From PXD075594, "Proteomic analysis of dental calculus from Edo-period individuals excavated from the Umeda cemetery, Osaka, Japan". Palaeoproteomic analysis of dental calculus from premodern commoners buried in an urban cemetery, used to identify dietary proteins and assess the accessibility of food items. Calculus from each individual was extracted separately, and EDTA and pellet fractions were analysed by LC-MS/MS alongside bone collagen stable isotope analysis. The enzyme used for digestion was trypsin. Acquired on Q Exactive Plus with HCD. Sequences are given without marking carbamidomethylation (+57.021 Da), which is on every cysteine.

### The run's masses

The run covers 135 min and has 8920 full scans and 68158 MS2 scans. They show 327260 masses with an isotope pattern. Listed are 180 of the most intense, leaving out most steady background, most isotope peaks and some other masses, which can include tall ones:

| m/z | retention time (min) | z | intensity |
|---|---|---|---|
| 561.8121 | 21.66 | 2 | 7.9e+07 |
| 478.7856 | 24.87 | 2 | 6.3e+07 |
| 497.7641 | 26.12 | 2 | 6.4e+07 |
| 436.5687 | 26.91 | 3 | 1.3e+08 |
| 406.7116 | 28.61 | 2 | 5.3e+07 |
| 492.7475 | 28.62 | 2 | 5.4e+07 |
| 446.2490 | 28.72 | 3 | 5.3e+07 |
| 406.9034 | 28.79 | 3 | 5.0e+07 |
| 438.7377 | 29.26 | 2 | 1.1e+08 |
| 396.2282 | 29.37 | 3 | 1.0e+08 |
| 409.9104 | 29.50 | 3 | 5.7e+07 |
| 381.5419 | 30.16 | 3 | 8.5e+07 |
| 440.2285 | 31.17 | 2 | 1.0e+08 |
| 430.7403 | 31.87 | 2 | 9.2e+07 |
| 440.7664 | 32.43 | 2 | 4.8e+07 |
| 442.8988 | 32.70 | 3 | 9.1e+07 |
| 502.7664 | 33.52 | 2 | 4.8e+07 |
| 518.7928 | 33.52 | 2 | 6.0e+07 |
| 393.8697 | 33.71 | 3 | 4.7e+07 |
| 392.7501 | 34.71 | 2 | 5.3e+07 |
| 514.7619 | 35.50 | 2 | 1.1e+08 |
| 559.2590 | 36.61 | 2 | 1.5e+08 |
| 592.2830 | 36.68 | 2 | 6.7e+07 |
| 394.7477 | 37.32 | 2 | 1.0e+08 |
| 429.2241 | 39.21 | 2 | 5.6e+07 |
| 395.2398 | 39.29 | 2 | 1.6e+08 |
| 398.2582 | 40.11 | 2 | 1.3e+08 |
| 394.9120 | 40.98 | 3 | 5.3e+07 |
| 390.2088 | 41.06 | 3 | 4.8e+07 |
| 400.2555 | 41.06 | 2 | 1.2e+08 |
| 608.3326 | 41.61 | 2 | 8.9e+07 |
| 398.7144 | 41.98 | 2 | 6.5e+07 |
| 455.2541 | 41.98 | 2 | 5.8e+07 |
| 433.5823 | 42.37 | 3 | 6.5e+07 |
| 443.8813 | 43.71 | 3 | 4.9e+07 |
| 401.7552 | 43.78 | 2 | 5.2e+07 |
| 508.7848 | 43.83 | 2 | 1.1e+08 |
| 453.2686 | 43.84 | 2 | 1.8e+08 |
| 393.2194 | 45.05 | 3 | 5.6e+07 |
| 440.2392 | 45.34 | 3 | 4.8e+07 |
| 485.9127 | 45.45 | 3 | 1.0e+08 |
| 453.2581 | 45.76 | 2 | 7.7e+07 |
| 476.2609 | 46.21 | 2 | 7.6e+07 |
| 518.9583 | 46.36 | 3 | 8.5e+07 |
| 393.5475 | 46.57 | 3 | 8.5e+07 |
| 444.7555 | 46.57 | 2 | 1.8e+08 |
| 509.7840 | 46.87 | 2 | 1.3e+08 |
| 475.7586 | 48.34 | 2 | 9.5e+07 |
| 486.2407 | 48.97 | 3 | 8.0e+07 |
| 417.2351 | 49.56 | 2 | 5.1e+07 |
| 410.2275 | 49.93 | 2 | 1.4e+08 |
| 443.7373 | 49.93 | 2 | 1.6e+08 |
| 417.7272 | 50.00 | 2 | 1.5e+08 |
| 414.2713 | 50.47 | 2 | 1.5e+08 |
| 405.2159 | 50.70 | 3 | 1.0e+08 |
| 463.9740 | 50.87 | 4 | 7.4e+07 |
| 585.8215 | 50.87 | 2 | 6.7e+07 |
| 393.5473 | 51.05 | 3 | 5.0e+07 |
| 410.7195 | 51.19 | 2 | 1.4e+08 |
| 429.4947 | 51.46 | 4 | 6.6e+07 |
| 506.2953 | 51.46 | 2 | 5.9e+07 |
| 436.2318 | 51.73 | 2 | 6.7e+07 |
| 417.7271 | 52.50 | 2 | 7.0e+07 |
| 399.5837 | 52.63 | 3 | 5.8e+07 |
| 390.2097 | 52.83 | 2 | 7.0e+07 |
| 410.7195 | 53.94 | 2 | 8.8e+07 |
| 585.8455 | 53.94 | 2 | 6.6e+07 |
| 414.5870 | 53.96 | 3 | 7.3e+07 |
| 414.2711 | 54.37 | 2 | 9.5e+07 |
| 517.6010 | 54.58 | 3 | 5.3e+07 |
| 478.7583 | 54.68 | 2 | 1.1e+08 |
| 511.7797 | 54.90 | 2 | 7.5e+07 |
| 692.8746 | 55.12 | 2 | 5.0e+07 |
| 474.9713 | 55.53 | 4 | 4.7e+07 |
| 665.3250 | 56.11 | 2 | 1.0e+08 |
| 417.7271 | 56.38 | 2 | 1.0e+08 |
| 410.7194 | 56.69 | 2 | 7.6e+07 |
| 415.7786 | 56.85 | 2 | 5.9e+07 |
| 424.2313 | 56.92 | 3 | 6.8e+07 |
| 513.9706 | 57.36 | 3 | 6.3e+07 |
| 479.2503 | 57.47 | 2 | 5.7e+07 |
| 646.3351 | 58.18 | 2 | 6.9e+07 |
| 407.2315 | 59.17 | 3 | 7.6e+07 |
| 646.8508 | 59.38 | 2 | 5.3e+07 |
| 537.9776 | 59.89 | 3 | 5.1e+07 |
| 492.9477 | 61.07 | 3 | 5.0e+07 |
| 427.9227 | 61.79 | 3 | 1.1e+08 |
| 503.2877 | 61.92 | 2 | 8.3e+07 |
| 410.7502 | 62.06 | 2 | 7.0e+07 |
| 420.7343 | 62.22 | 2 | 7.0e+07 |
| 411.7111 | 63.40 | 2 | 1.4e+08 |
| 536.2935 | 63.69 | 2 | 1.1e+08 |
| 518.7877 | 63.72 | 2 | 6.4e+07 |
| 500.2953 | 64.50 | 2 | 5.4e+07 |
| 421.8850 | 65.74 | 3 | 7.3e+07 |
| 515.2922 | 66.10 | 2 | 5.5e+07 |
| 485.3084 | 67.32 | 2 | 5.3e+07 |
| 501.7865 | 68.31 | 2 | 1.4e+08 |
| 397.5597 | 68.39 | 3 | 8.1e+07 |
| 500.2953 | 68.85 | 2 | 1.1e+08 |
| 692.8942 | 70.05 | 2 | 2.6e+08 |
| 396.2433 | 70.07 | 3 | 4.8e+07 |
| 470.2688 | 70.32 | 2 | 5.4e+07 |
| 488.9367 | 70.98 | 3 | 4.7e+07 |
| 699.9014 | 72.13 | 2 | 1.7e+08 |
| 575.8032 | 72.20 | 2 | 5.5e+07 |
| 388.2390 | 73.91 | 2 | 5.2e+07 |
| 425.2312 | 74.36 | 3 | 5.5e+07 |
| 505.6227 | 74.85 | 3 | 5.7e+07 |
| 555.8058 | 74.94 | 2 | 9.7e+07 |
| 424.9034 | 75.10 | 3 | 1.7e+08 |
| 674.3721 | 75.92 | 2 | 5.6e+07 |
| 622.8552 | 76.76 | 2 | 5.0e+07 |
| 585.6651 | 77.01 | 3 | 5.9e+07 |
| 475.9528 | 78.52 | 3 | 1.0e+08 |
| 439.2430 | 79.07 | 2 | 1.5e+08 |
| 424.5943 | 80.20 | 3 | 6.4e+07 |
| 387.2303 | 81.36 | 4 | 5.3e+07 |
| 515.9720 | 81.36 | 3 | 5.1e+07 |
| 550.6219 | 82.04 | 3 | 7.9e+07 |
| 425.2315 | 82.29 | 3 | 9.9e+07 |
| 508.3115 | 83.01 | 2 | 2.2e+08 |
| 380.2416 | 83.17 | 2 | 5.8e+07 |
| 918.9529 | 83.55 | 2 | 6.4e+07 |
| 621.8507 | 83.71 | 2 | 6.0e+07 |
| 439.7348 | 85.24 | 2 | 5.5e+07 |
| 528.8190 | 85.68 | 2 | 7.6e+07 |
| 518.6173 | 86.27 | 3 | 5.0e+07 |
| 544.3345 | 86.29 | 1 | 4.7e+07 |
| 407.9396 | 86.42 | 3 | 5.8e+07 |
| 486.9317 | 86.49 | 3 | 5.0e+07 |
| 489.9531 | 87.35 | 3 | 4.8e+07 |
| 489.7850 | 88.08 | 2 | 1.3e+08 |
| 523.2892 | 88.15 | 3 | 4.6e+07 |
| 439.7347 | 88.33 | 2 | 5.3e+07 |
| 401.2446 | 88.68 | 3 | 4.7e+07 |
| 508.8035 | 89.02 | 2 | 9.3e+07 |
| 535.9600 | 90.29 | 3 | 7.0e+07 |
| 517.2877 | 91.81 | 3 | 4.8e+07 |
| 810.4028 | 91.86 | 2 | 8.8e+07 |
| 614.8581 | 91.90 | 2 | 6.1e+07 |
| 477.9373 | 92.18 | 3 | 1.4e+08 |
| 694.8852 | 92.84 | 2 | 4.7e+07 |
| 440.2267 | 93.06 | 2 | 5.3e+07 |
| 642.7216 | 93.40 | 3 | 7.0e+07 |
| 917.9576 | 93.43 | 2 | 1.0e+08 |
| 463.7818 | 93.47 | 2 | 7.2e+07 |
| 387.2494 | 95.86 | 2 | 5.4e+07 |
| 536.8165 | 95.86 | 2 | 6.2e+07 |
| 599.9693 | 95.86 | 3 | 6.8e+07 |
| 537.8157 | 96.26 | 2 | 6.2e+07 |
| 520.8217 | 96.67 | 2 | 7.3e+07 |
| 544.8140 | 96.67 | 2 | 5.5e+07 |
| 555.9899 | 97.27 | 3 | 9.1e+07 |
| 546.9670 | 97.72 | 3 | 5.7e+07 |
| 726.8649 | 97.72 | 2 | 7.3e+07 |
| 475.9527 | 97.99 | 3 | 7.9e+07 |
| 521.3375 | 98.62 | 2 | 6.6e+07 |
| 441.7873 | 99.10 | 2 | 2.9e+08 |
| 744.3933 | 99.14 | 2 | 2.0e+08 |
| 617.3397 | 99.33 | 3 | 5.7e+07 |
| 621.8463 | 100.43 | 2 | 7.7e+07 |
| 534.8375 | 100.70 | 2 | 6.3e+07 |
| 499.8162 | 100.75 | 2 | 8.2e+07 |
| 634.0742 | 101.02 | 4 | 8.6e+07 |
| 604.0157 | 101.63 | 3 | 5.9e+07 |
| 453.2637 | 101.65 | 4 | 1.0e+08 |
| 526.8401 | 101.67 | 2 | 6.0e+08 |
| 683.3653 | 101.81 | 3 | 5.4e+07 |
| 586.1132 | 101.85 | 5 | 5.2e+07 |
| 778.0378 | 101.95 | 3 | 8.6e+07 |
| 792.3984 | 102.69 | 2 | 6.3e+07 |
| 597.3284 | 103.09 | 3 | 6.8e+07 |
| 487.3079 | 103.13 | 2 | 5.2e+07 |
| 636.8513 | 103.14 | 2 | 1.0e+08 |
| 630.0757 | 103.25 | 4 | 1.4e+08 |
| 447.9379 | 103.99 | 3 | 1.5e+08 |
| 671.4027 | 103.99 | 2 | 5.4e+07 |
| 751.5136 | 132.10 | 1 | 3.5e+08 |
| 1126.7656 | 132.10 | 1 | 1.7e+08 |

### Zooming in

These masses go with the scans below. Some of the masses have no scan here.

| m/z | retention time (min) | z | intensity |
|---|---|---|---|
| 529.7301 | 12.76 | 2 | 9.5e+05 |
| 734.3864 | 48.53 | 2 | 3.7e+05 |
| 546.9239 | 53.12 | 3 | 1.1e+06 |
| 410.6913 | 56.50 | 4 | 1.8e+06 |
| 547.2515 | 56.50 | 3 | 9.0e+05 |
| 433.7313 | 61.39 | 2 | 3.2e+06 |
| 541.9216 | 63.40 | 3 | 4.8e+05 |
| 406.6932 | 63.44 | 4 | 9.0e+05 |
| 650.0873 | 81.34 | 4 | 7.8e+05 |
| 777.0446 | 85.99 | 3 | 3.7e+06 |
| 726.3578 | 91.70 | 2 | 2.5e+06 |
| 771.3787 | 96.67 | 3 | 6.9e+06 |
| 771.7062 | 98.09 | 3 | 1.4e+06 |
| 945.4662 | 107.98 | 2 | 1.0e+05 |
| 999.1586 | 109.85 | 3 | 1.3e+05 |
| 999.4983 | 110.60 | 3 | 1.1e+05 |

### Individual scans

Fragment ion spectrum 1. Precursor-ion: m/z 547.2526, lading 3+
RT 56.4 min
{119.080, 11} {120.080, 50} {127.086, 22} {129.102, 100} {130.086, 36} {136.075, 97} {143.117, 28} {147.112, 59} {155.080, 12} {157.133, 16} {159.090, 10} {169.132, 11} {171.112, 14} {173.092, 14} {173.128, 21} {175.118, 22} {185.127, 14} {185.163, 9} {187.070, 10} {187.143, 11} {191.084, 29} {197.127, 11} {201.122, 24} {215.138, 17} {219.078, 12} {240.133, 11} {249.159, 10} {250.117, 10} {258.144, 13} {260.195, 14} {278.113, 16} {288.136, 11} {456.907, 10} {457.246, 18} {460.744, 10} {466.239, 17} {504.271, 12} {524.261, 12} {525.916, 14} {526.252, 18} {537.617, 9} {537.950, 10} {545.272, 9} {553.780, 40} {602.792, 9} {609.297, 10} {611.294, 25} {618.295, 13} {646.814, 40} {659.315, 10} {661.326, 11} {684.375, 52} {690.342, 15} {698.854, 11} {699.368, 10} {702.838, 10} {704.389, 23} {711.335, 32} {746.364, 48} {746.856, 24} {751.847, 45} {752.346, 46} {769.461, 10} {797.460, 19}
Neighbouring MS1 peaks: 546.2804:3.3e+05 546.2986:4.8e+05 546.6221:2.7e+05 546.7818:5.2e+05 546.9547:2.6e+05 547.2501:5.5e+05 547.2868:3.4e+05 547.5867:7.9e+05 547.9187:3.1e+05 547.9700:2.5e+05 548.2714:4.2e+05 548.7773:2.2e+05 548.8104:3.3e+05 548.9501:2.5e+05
Identified fragments: 120.08 = imm. F; 136.08 = imm. Y; 155.08 = b2-CH4SO; 159.09 = imm. W; 191.08 = a2; 219.08 = b2; 524.26 = y3; 525.92 = p-CH4SO³⁺; 526.25 = p-CH4SO³⁺ M+1; 545.27 = y8-NH3²⁺; 553.78 = y8²⁺; 602.79 = y9-NH3²⁺; 611.29 = y9²⁺; 646.81 = y10²⁺; 661.33 = y4; 711.34 = y11²⁺; 746.86 = y12²⁺
Rank 1: M(ox)AEAN(deam)RAFAHYRW
Est. probability: 98%

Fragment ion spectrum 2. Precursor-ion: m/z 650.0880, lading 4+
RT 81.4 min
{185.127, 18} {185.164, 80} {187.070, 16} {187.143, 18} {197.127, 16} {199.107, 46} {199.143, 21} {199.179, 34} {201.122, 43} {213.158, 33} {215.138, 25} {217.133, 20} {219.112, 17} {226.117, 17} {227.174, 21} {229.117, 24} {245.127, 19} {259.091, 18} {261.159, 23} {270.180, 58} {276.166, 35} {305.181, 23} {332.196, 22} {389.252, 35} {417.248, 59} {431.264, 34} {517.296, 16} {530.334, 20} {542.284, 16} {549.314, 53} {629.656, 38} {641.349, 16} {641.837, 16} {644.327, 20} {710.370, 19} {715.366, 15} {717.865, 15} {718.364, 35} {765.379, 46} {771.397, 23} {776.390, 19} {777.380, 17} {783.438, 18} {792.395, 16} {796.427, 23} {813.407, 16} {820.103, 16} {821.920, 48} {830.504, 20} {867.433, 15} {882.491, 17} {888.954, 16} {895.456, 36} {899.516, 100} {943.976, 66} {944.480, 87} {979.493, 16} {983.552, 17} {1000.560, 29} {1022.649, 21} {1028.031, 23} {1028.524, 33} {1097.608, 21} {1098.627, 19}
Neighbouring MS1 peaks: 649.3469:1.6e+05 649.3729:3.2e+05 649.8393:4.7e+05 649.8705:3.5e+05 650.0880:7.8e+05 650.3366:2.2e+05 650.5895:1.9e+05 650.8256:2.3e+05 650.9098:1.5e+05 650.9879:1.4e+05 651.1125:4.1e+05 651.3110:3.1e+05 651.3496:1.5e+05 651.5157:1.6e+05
Identified fragments: 185.16 = a2; 201.12 = y2-NH3; 213.16 = b2; 305.18 = y3; 542.28 = b5; 629.66 = y16³⁺; 710.37 = b7; 765.38 = y13²⁺; 813.41 = y14-NH3²⁺; 821.92 = y14²⁺; 895.46 = y15²⁺; 943.98 = y16²⁺; 944.48 = y16²⁺ M+1; 979.49 = y17²⁺; 1028.03 = y18²⁺; 1028.52 = y18²⁺ M+1
Rank 1: LVEEAPAPFLTEEQRTTLHESAK selected as M+1
Est. probability: 90%

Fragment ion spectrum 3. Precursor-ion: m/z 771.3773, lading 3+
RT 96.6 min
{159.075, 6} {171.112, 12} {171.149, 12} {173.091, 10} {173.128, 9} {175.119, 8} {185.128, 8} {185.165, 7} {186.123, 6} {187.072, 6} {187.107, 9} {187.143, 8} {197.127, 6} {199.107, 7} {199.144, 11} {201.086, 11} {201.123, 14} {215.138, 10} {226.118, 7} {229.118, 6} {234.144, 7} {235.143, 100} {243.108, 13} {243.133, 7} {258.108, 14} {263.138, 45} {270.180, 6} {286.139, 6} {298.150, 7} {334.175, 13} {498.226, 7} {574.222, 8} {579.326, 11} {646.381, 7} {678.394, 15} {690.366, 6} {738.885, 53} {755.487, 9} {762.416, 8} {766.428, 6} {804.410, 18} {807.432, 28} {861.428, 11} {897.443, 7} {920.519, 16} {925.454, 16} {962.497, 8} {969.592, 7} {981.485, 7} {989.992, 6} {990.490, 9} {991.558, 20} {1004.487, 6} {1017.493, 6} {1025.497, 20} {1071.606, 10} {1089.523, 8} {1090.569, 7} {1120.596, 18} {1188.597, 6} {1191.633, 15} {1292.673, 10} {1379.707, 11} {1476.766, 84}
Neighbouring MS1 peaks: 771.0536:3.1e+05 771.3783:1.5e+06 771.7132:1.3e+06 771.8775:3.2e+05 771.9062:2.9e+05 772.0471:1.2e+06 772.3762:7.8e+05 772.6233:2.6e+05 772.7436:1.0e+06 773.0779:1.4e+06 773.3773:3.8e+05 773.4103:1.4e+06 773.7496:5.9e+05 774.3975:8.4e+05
Identified fragments: 159.08 = internal EG-CO; 171.11 = internal VA; 173.09 = internal TA; 185.13 = internal AI; 187.07 = internal EG; 201.09 = internal AE; 201.12 = internal EV-CO; 215.14 = internal IE-CO; 229.12 = internal EV; 235.14 = a2; 243.11 = internal GAN; 243.13 = internal IE; 258.11 = internal AEG; 263.14 = b2; 286.14 = internal PST; 334.18 = b3; 579.33 = y4; 678.39 = y5; 690.37 = y12²⁺; 738.89 = y13²⁺; 804.41 = y14²⁺; 807.43 = y6; 861.43 = y15²⁺; 920.52 = y7; 925.45 = y17²⁺; 991.56 = y8; 1025.50 = y19²⁺; 1120.60 = y9; 1191.63 = y10; 1292.67 = y11; 1379.71 = y12; 1476.77 = y13
Rank 1: YVAEGANMPSTAEAIEVFREK
Est. probability: 99%

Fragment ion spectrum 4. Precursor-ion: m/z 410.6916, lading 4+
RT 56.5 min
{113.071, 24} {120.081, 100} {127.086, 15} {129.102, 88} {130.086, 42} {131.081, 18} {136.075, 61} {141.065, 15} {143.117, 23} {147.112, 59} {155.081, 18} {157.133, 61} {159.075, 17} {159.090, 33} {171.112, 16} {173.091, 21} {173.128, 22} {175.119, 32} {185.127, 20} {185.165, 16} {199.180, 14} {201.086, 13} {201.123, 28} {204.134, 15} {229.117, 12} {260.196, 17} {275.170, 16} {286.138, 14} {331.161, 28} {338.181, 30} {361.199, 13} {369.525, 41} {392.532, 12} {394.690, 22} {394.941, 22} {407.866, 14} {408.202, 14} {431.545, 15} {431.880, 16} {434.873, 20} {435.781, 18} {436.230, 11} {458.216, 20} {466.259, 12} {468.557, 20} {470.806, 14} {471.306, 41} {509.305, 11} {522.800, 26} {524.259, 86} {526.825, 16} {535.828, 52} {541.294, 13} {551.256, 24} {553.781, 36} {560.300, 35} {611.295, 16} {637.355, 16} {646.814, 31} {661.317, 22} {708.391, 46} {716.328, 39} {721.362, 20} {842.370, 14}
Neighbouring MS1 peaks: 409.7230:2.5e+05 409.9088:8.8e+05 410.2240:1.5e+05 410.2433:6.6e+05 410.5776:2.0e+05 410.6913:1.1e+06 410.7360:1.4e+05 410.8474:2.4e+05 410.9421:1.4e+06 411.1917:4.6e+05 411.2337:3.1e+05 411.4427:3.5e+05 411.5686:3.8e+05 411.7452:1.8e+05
Same neutral mass as scan 1, at another charge and at about the same time. Shared peaks include scan 1's y3, y4, y8²⁺, y9²⁺ and y10²⁺.
Identified fragments: 120.08 = imm. F; 136.08 = imm. Y; 155.08 = b2-CH4SO; 159.09 = imm. W; 331.16 = y4²⁺; 361.20 = y2; 369.53 = y8³⁺; 394.69 = p-CH4SO⁴⁺; 394.94 = p-CH4SO⁴⁺ M+1; 407.87 = y9³⁺; 408.20 = y9³⁺ M+1; 431.55 = y10³⁺; 431.88 = y10³⁺ M+1; 524.26 = y3; 553.78 = y8²⁺; 611.30 = y9²⁺; 646.81 = y10²⁺; 661.32 = y4
Rank 1: M(ox)AEAN(deam)RAFAHYRW
Est. probability: 98%

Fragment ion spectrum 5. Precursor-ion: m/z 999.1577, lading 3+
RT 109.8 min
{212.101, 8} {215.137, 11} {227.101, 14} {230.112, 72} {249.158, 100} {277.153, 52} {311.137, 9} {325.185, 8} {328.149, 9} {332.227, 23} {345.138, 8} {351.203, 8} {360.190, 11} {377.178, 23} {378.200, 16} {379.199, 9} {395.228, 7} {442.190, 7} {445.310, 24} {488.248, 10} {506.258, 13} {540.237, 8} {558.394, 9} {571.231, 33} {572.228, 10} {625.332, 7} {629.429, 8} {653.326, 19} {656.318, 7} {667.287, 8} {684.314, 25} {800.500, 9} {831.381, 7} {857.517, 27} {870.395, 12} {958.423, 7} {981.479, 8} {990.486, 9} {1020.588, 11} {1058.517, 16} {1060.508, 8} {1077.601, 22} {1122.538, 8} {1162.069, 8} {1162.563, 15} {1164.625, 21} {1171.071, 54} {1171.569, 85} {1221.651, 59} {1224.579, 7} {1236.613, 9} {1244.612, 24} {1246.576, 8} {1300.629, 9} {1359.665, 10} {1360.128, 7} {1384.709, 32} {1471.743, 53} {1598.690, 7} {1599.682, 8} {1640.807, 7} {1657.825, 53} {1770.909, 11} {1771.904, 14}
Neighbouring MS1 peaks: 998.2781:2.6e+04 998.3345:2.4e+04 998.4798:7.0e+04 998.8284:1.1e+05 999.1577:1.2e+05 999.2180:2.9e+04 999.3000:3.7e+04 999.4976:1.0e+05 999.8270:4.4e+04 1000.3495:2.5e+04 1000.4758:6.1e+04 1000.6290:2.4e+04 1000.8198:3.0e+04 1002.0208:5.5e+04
Identified fragments: 212.10 = internal TQ-H2O; 215.14 = internal IT; 227.10 = internal PE; 230.11 = internal TQ; 249.16 = a2; 277.15 = b2; 328.15 = internal PET; 332.23 = y3; 360.19 = b3-H2O; 377.18 = internal TQF; 378.20 = b3; 445.31 = y4; 488.25 = b4-H2O; 506.26 = b4; 558.39 = y5; 625.33 = a5; 629.43 = y6; 653.33 = b5; 800.50 = y8; 857.52 = y9; 1020.59 = y10; 1058.52 = y20²⁺; 1077.60 = y11; 1162.56 = y22-H2O²⁺; 1164.63 = y12; 1171.57 = y22²⁺; 1221.65 = y13; 1300.63 = y24-NH3²⁺; 1359.67 = y25²⁺; 1384.71 = y14; 1471.74 = y15; 1640.81 = y16-NH3; 1657.83 = y16; 1770.91 = y17; 1771.90 = y17 M+1
Rank 1: YITQFPETN(deam)EIWSYGSGYGGNALLGKK selected as M+1
Est. probability: 50%
Other candidates: YITQFPETNEIWSYGSGYGGNALLGKK selected as M+2 - 40%
The extra dalton could be deamidation or an isotope peak.

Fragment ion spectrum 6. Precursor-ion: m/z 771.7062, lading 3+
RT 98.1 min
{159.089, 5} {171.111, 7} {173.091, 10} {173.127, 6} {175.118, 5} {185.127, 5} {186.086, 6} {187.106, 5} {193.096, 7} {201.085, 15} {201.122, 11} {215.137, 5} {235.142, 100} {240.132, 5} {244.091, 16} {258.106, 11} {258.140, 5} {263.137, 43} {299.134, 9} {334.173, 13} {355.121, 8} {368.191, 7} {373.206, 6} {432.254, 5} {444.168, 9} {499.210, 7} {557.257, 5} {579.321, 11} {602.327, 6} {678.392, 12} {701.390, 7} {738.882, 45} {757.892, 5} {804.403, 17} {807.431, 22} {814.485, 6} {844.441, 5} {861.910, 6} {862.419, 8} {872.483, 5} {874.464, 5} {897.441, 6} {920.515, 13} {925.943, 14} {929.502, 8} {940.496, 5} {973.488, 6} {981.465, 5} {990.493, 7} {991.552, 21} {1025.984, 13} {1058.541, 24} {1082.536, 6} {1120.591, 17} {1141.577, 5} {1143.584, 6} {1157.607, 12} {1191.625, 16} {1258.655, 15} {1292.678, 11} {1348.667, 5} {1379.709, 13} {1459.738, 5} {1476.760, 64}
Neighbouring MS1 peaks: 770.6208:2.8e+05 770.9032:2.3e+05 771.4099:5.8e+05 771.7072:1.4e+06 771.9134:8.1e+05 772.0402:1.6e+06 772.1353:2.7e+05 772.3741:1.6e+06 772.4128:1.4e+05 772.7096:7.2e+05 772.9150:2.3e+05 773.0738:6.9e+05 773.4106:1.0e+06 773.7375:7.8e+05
Compared with scan 3, the neutral mass is about 0.99 Da heavier. Shared peaks include scan 3's y8, y9, y10, y11, y12, y13, y13²⁺ and y14²⁺. Moved by the same mass, divided by the ion's charge: that scan's y15²⁺ to 861.91, y17²⁺ to 925.94, y19²⁺ to 1025.98.
Identified fragments: 171.11 = internal VA; 173.09 = internal TA; 185.13 = internal AI; 201.09 = internal AE; 235.14 = a2; 244.09 = internal GAN(deam); 258.11 = internal AEG; 258.14 = y2-H2O; 263.14 = b2; 334.17 = b3; 432.25 = y3; 579.32 = y4; 678.39 = y5; 738.88 = y13²⁺; 804.40 = y14²⁺; 807.43 = y6; 861.91 = y15²⁺; 862.42 = y15²⁺ M+1; 897.44 = y16²⁺; 920.52 = y7; 925.94 = y17²⁺; 981.47 = y18-H2O²⁺; 991.55 = y8; 1025.98 = y19²⁺; 1120.59 = y9; 1191.63 = y10; 1292.68 = y11; 1379.71 = y12; 1459.74 = y13-NH3; 1476.76 = y13
Rank 1: YVAEGAN(deam)MPSTAEAIEVFREK
Est. probability: 99%

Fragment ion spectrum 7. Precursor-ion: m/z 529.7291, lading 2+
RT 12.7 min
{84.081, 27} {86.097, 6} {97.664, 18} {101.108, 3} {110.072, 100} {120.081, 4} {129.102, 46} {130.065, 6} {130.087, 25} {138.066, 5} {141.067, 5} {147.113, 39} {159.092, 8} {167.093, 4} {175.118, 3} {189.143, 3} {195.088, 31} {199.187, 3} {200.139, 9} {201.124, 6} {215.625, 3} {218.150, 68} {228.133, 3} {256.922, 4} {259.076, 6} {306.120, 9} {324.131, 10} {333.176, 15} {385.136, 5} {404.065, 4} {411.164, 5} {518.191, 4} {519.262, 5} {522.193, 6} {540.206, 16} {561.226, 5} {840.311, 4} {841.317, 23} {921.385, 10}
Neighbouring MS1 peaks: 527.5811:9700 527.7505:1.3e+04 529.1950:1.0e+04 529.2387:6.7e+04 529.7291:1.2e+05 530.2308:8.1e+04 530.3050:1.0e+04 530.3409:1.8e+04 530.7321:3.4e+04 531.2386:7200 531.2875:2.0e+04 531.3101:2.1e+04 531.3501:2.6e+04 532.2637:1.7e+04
Identified fragments: 84.08 = imm. K-NH3; 101.11 = imm. K; 110.07 = imm. H; 129.10 = y1-H2O; 130.09 = y1-NH3; 147.11 = y1; 159.09 = imm. W; 167.09 = a2; 195.09 = b2; 200.14 = y2-H2O; 201.12 = y2-NH3; 218.15 = y2; 306.12 = b3-H2O; 324.13 = b3; 333.18 = y3; 411.16 = b4; 518.19 = internal SEWN(deam); 519.26 = y4; 522.19 = b5-H2O; 540.21 = b5; 841.32 = b7
Rank 1: HGQ(deam)SEWN(deam)AK
Est. probability: 99%

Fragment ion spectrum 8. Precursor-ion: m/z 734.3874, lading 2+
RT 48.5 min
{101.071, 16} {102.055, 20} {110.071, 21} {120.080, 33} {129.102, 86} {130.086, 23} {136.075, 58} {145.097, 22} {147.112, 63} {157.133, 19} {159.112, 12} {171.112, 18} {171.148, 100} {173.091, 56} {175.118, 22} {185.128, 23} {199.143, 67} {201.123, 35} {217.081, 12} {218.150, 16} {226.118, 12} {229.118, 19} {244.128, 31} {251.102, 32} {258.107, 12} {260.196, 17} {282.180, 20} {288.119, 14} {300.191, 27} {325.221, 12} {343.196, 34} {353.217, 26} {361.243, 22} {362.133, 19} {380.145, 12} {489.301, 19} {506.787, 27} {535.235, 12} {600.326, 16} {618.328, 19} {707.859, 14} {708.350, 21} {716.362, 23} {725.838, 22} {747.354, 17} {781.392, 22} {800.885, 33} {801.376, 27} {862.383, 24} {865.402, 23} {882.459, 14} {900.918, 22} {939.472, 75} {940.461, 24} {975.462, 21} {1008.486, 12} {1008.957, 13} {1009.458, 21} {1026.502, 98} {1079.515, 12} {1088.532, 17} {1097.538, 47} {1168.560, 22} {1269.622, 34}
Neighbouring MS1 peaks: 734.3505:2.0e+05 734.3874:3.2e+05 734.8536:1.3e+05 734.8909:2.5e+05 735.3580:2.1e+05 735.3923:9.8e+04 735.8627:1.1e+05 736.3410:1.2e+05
Identified fragments: 101.07 = imm. Q; 102.06 = imm. E; 129.10 = y1-H2O; 130.09 = y1-NH3; 136.08 = imm. Y; 145.10 = internal TA-CO; 147.11 = y1; 171.15 = a2; 173.09 = internal TA; 199.14 = b2; 201.12 = internal VT; 226.12 = internal TAA-H2O; 244.13 = internal TAA; 258.11 = internal EQ; 260.20 = y2; 282.18 = b3-H2O; 300.19 = b3; 343.20 = internal QTL; 353.22 = b4-H2O; 361.24 = y3; 489.30 = y4; 882.46 = y7; 939.47 = y8; 1008.49 = y9-H2O; 1026.50 = y9; 1097.54 = y10; 1269.62 = y12
Rank 1: VVTAASGTYEQTLK
Est. probability: 99%

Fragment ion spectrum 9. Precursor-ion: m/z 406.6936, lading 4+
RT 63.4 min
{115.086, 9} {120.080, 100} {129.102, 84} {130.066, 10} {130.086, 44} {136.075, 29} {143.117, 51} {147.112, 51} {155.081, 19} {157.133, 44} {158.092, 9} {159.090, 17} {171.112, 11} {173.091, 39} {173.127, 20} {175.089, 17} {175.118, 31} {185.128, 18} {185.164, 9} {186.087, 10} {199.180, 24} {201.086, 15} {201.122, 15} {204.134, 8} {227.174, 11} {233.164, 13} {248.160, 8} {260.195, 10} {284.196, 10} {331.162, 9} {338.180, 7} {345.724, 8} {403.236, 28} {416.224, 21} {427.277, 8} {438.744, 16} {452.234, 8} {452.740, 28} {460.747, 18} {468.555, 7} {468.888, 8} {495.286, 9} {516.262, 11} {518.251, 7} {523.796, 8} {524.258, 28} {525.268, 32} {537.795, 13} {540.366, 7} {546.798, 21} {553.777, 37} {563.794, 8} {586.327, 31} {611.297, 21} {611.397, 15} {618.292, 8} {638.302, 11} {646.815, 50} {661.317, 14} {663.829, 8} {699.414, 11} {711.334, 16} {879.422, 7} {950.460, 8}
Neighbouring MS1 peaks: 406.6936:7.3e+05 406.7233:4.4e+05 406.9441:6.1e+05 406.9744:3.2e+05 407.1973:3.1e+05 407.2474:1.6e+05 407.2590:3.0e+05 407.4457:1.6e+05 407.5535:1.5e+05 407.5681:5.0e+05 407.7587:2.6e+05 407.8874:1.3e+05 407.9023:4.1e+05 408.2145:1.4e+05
Relative to scan 1, the neutral mass is about 15.99 Da lighter. Recurring here: scan 1's y3, y4, y8²⁺, y9²⁺, y10²⁺ and y11²⁺.
Identified fragments: 120.08 = imm. F; 136.08 = imm. Y; 159.09 = imm. W; 175.09 = a2; 331.16 = y4²⁺; 524.26 = y3; 553.78 = y8²⁺; 611.30 = y9²⁺; 638.30 = y10-NH3²⁺; 646.82 = y10²⁺; 661.32 = y4; 711.33 = y11²⁺; 879.42 = y6; 950.46 = y7
Rank 1: MAEAN(deam)RAFAHYRW
Est. probability: 99%

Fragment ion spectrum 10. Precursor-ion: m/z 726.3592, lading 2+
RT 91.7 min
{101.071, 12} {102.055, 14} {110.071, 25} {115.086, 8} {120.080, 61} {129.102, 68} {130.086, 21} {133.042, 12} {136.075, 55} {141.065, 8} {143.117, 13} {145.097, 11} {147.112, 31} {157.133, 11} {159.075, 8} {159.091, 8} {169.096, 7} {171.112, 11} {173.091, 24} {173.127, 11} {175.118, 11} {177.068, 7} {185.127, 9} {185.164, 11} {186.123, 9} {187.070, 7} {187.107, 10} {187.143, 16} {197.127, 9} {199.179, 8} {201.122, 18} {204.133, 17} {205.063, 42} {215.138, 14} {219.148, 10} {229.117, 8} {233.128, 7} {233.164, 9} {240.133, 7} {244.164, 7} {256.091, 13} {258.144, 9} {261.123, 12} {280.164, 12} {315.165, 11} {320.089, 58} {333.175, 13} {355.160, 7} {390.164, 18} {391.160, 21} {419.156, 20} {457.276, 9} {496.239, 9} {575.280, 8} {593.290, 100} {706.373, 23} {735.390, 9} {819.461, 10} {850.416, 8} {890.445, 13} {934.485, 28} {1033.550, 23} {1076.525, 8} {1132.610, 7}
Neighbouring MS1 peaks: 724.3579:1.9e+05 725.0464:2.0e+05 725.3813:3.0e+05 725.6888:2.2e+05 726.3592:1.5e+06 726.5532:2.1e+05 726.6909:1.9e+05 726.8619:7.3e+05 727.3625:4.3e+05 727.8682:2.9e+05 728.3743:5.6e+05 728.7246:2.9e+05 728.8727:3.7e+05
Identified fragments: 102.06 = imm. E; 129.10 = y1-H2O; 130.09 = y1-NH3; 136.08 = imm. Y; 141.07 = b2-CH4SO; 147.11 = y1; 159.08 = internal EG-CO; 177.07 = a2; 186.12 = y2-H2O; 187.07 = internal EG; 187.11 = y2-NH3; 201.12 = internal DI-CO; 204.13 = y2; 205.06 = b2; 229.12 = internal DI; 233.13 = internal PY-CO; 256.09 = b3-CH4SO; 261.12 = internal PY; 315.17 = y3-H2O; 320.09 = b3; 333.18 = y3; 355.16 = b4-CH4SO; 390.16 = internal PYE; 391.16 = a4; 419.16 = b4; 496.24 = y4; 575.28 = y5-H2O; 593.29 = y5; 706.37 = y6; 819.46 = y7; 934.49 = y8; 1033.55 = y9; 1132.61 = y10
Rank 1: M(ox)GDVVDILPYEGK
Est. probability: 99%

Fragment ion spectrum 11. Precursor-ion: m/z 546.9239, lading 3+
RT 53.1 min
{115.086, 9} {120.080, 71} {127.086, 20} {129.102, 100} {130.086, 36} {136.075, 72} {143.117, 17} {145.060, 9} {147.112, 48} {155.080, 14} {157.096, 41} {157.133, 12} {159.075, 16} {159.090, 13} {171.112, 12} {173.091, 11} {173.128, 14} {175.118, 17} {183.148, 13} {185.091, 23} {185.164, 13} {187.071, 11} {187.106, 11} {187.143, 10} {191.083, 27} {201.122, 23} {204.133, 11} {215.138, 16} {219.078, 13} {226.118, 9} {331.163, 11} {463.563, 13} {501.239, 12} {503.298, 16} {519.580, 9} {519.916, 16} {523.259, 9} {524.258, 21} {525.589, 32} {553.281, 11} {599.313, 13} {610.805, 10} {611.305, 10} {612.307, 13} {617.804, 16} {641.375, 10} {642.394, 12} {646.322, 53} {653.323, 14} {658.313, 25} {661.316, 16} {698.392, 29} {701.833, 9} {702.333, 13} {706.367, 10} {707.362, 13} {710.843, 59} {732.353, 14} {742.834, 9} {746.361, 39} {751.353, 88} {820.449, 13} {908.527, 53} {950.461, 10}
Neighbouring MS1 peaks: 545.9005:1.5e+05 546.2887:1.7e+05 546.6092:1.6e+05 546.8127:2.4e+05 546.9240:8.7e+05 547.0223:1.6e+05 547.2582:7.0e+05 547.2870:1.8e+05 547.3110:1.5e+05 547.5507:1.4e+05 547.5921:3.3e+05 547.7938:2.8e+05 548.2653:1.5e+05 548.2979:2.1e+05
Against scan 1, this peptide measures about 0.99 Da lighter. Recurring here: that scan's b2, y3 and y4. Moved by the same mass, divided by the ion's charge: scan 1's y9²⁺ to 610.81, y10²⁺ to 646.32, y11²⁺ to 710.84, y12²⁺ to 746.36.
Identified fragments: 120.08 = imm. F; 136.08 = imm. Y; 155.08 = b2-CH4SO; 159.09 = imm. W; 191.08 = a2; 219.08 = b2; 331.16 = y4²⁺; 524.26 = y3; 525.59 = p-CH4SO³⁺; 610.81 = y9²⁺; 611.31 = y9²⁺ M+1; 646.32 = y10²⁺; 661.32 = y4; 701.83 = y11-H2O²⁺; 702.33 = y11-NH3²⁺; 710.84 = y11²⁺; 732.35 = y5; 746.36 = y12²⁺; 950.46 = y7
Rank 1: M(ox)AEANRAFAHYRW
Est. probability: 99%

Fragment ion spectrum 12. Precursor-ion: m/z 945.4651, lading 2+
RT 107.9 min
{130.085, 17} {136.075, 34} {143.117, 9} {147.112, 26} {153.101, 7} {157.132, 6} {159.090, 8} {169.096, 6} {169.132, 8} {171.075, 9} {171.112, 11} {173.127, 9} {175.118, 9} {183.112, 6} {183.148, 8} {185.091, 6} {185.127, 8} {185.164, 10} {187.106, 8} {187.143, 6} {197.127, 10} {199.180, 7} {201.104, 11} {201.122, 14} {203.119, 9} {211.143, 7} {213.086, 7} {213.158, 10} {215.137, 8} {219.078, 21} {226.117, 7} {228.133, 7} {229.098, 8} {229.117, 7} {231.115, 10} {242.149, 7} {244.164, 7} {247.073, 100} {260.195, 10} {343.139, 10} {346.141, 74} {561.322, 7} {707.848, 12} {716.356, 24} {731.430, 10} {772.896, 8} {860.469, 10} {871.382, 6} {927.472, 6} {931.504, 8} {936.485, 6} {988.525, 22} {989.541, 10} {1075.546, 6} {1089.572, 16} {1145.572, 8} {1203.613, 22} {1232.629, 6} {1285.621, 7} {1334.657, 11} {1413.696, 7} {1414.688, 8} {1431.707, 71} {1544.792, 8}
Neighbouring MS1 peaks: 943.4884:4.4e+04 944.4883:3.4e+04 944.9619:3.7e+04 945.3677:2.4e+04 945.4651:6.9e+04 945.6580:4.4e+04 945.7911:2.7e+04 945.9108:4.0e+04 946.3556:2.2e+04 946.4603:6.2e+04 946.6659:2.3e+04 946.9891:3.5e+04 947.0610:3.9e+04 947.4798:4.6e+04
Identified fragments: 130.09 = y1-NH3; 143.12 = internal AV-CO; 147.11 = y1; 157.13 = internal AI-CO; 171.11 = internal AV; 183.15 = internal LP-CO; 185.13 = internal AI; 185.16 = internal VL-CO; 201.10 = internal PM-CO; 201.12 = internal VE-CO; 203.12 = internal MV-CO; 211.14 = internal LP; 213.16 = internal VL; 219.08 = a2; 229.10 = internal PM; 229.12 = internal VE; 231.12 = internal MV; 247.07 = b2; 260.20 = y2; 343.14 = internal PMN; 346.14 = b3; 561.32 = y5; 707.85 = y14-NH3²⁺; 716.36 = y14²⁺; 731.43 = y7; 772.90 = y15²⁺; 860.47 = y8; 931.50 = y9; 988.53 = y10; 1089.57 = y11; 1203.61 = y12; 1334.66 = y13; 1413.70 = y14-H2O; 1414.69 = y14-NH3; 1431.71 = y14; 1544.79 = y15
Rank 1: DMVLPMNTGAEAVETAIK
Est. probability: 90%

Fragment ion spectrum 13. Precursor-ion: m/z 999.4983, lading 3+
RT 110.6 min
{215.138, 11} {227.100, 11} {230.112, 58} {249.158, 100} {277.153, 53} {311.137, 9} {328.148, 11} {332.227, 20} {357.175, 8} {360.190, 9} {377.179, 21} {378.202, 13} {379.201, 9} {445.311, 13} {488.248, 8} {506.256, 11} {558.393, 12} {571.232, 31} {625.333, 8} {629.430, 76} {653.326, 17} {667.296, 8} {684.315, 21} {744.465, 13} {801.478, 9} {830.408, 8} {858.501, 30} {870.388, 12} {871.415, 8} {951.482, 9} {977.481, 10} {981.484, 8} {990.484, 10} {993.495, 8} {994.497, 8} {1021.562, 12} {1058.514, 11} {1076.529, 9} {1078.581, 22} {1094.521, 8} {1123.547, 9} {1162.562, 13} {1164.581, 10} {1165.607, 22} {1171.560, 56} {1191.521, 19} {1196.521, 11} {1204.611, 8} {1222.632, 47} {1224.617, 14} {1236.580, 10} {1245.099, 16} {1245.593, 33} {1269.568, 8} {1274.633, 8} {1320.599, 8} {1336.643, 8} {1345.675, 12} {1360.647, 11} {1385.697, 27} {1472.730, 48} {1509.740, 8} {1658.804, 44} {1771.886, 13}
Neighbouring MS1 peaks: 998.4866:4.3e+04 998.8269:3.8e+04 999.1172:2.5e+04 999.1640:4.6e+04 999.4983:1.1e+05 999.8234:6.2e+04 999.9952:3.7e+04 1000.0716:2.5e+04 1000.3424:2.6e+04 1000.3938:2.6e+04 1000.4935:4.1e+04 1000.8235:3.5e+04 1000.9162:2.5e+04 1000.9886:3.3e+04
Identified fragments: 215.14 = internal IT; 227.10 = internal PE; 230.11 = internal TQ; 249.16 = a2; 277.15 = b2; 328.15 = internal PET; 332.23 = y3; 357.18 = internal NEI; 360.19 = b3-H2O; 377.18 = internal TQF; 378.20 = b3; 445.31 = y4; 488.25 = b4-H2O; 506.26 = b4; 558.39 = y5; 571.23 = internal PETNE; 625.33 = a5; 629.43 = y6; 653.33 = b5; 684.32 = internal PETNEI; 801.48 = y8; 858.50 = y9; 1021.56 = y10; 1058.51 = y20²⁺; 1078.58 = y11; 1162.56 = y22-H2O²⁺; 1165.61 = y12; 1171.56 = y22²⁺; 1222.63 = y13; 1236.58 = y23-NH3²⁺; 1245.10 = y23²⁺; 1245.59 = y23²⁺ M+1; 1336.64 = b11; 1385.70 = y14; 1472.73 = y15; 1658.80 = y16; 1771.89 = y17
Rank 1: YITQFPETNEIWSYGSGYGGN(deam)ALLGKK selected as M+2
Est. probability: 90%

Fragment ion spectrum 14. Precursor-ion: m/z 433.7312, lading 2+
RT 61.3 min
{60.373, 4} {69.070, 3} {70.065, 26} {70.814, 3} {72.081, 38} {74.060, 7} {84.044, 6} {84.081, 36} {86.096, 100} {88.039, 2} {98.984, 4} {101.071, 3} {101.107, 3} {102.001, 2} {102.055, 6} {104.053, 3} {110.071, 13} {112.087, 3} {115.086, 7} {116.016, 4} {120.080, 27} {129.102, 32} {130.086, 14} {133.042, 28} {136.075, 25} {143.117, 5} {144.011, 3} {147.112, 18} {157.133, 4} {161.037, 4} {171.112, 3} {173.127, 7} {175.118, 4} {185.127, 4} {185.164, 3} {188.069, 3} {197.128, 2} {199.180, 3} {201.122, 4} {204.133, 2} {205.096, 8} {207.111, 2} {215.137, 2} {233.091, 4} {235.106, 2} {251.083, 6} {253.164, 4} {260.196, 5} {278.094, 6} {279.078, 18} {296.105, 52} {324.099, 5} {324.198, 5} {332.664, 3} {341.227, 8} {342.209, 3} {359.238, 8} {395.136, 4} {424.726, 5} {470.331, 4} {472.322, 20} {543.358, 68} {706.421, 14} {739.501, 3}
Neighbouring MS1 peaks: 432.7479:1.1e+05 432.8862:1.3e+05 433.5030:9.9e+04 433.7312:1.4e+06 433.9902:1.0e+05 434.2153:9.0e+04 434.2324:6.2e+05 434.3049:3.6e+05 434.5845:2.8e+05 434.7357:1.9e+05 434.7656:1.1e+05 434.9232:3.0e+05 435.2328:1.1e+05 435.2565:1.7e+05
Identified fragments: 86.10 = imm. L/I; 112.09 = imm. R-NH3; 133.04 = a1; 136.08 = imm. Y; 185.13 = y2-H2O; 207.11 = internal YA-CO; 235.11 = internal YA; 296.11 = a2; 324.10 = b2; 332.66 = b5²⁺; 341.23 = y3-H2O; 342.21 = y3-NH3; 359.24 = y3; 395.14 = b3; 424.73 = p-H2O²⁺; 472.32 = y4; 543.36 = y5; 706.42 = y6
Rank 1: CYALRIA
Est. probability: 98%

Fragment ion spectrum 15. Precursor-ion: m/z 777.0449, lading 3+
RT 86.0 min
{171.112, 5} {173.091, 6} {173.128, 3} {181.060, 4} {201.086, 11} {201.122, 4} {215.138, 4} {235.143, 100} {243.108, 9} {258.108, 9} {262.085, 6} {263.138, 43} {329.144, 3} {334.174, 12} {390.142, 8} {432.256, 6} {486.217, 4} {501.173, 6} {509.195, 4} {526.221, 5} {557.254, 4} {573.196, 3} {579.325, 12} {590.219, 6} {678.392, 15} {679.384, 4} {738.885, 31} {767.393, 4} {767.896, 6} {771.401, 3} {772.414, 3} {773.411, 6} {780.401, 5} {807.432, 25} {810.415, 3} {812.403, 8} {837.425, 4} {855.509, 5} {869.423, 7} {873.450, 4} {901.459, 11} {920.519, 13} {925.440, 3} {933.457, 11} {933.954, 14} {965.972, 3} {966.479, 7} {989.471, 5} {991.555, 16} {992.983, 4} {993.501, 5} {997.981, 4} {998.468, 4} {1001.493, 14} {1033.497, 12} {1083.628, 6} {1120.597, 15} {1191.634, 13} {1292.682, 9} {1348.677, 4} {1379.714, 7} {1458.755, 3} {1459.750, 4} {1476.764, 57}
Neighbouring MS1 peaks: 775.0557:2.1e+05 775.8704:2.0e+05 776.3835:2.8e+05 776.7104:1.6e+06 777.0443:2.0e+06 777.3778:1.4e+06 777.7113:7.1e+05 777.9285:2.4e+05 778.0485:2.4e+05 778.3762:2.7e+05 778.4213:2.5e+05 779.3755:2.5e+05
Identified fragments: 171.11 = internal VA; 173.09 = internal TA; 201.09 = internal AE; 235.14 = a2; 243.11 = internal GAN; 258.11 = internal AEG; 262.09 = internal NM(ox); 263.14 = b2; 329.14 = internal AEGA; 334.17 = b3; 390.14 = internal GANM(ox); 432.26 = y3; 486.22 = internal PSTAE; 557.25 = internal PSTAEA; 579.33 = y4; 678.39 = y5; 738.89 = y13²⁺; 780.40 = y14-CH4SO²⁺; 807.43 = y6; 812.40 = y14²⁺; 837.43 = y15-CH4SO²⁺; 869.42 = y15²⁺; 901.46 = y17-CH4SO²⁺; 920.52 = y7; 933.46 = y17²⁺; 933.95 = y17²⁺ M+1; 965.97 = y18-CH4SO²⁺; 966.48 = y18-CH4SO²⁺ M+1; 989.47 = y18-NH3²⁺; 991.56 = y8; 997.98 = y18²⁺; 1001.49 = y19-CH4SO²⁺; 1033.50 = y19²⁺; 1120.60 = y9; 1191.63 = y10; 1292.68 = y11; 1379.71 = y12; 1458.76 = y13-H2O; 1459.75 = y13-NH3; 1476.76 = y13
Rank 1: YVAEGANM(ox)PSTAEAIEVFREK selected as M+1
Est. probability: 99%

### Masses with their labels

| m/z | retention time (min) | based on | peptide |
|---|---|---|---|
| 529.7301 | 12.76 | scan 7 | HGQ(deam)SEWN(deam)AK |
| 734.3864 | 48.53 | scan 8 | VVTAASGTYEQTLK |
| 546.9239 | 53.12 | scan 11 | M(ox)AEANRAFAHYRW |
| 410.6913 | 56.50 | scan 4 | M(ox)AEAN(deam)RAFAHYRW |
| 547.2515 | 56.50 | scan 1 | M(ox)AEAN(deam)RAFAHYRW |
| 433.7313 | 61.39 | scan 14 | CYALRIA |
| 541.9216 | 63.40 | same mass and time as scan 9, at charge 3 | MAEAN(deam)RAFAHYRW |
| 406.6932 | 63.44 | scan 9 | MAEAN(deam)RAFAHYRW |
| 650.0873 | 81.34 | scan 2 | LVEEAPAPFLTEEQRTTLHESAK selected as M+1 |
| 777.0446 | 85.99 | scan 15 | YVAEGANM(ox)PSTAEAIEVFREK selected as M+1 |
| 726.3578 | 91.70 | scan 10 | M(ox)GDVVDILPYEGK |
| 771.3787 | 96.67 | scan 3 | YVAEGANMPSTAEAIEVFREK |
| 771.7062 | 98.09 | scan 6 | YVAEGAN(deam)MPSTAEAIEVFREK |
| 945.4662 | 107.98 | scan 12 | DMVLPMNTGAEAVETAIK |
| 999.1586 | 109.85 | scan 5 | YITQFPETN(deam)EIWSYGSGYGGNALLGKK selected as M+1 (uncertain) |
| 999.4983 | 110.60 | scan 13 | YITQFPETNEIWSYGSGYGGN(deam)ALLGKK selected as M+2 |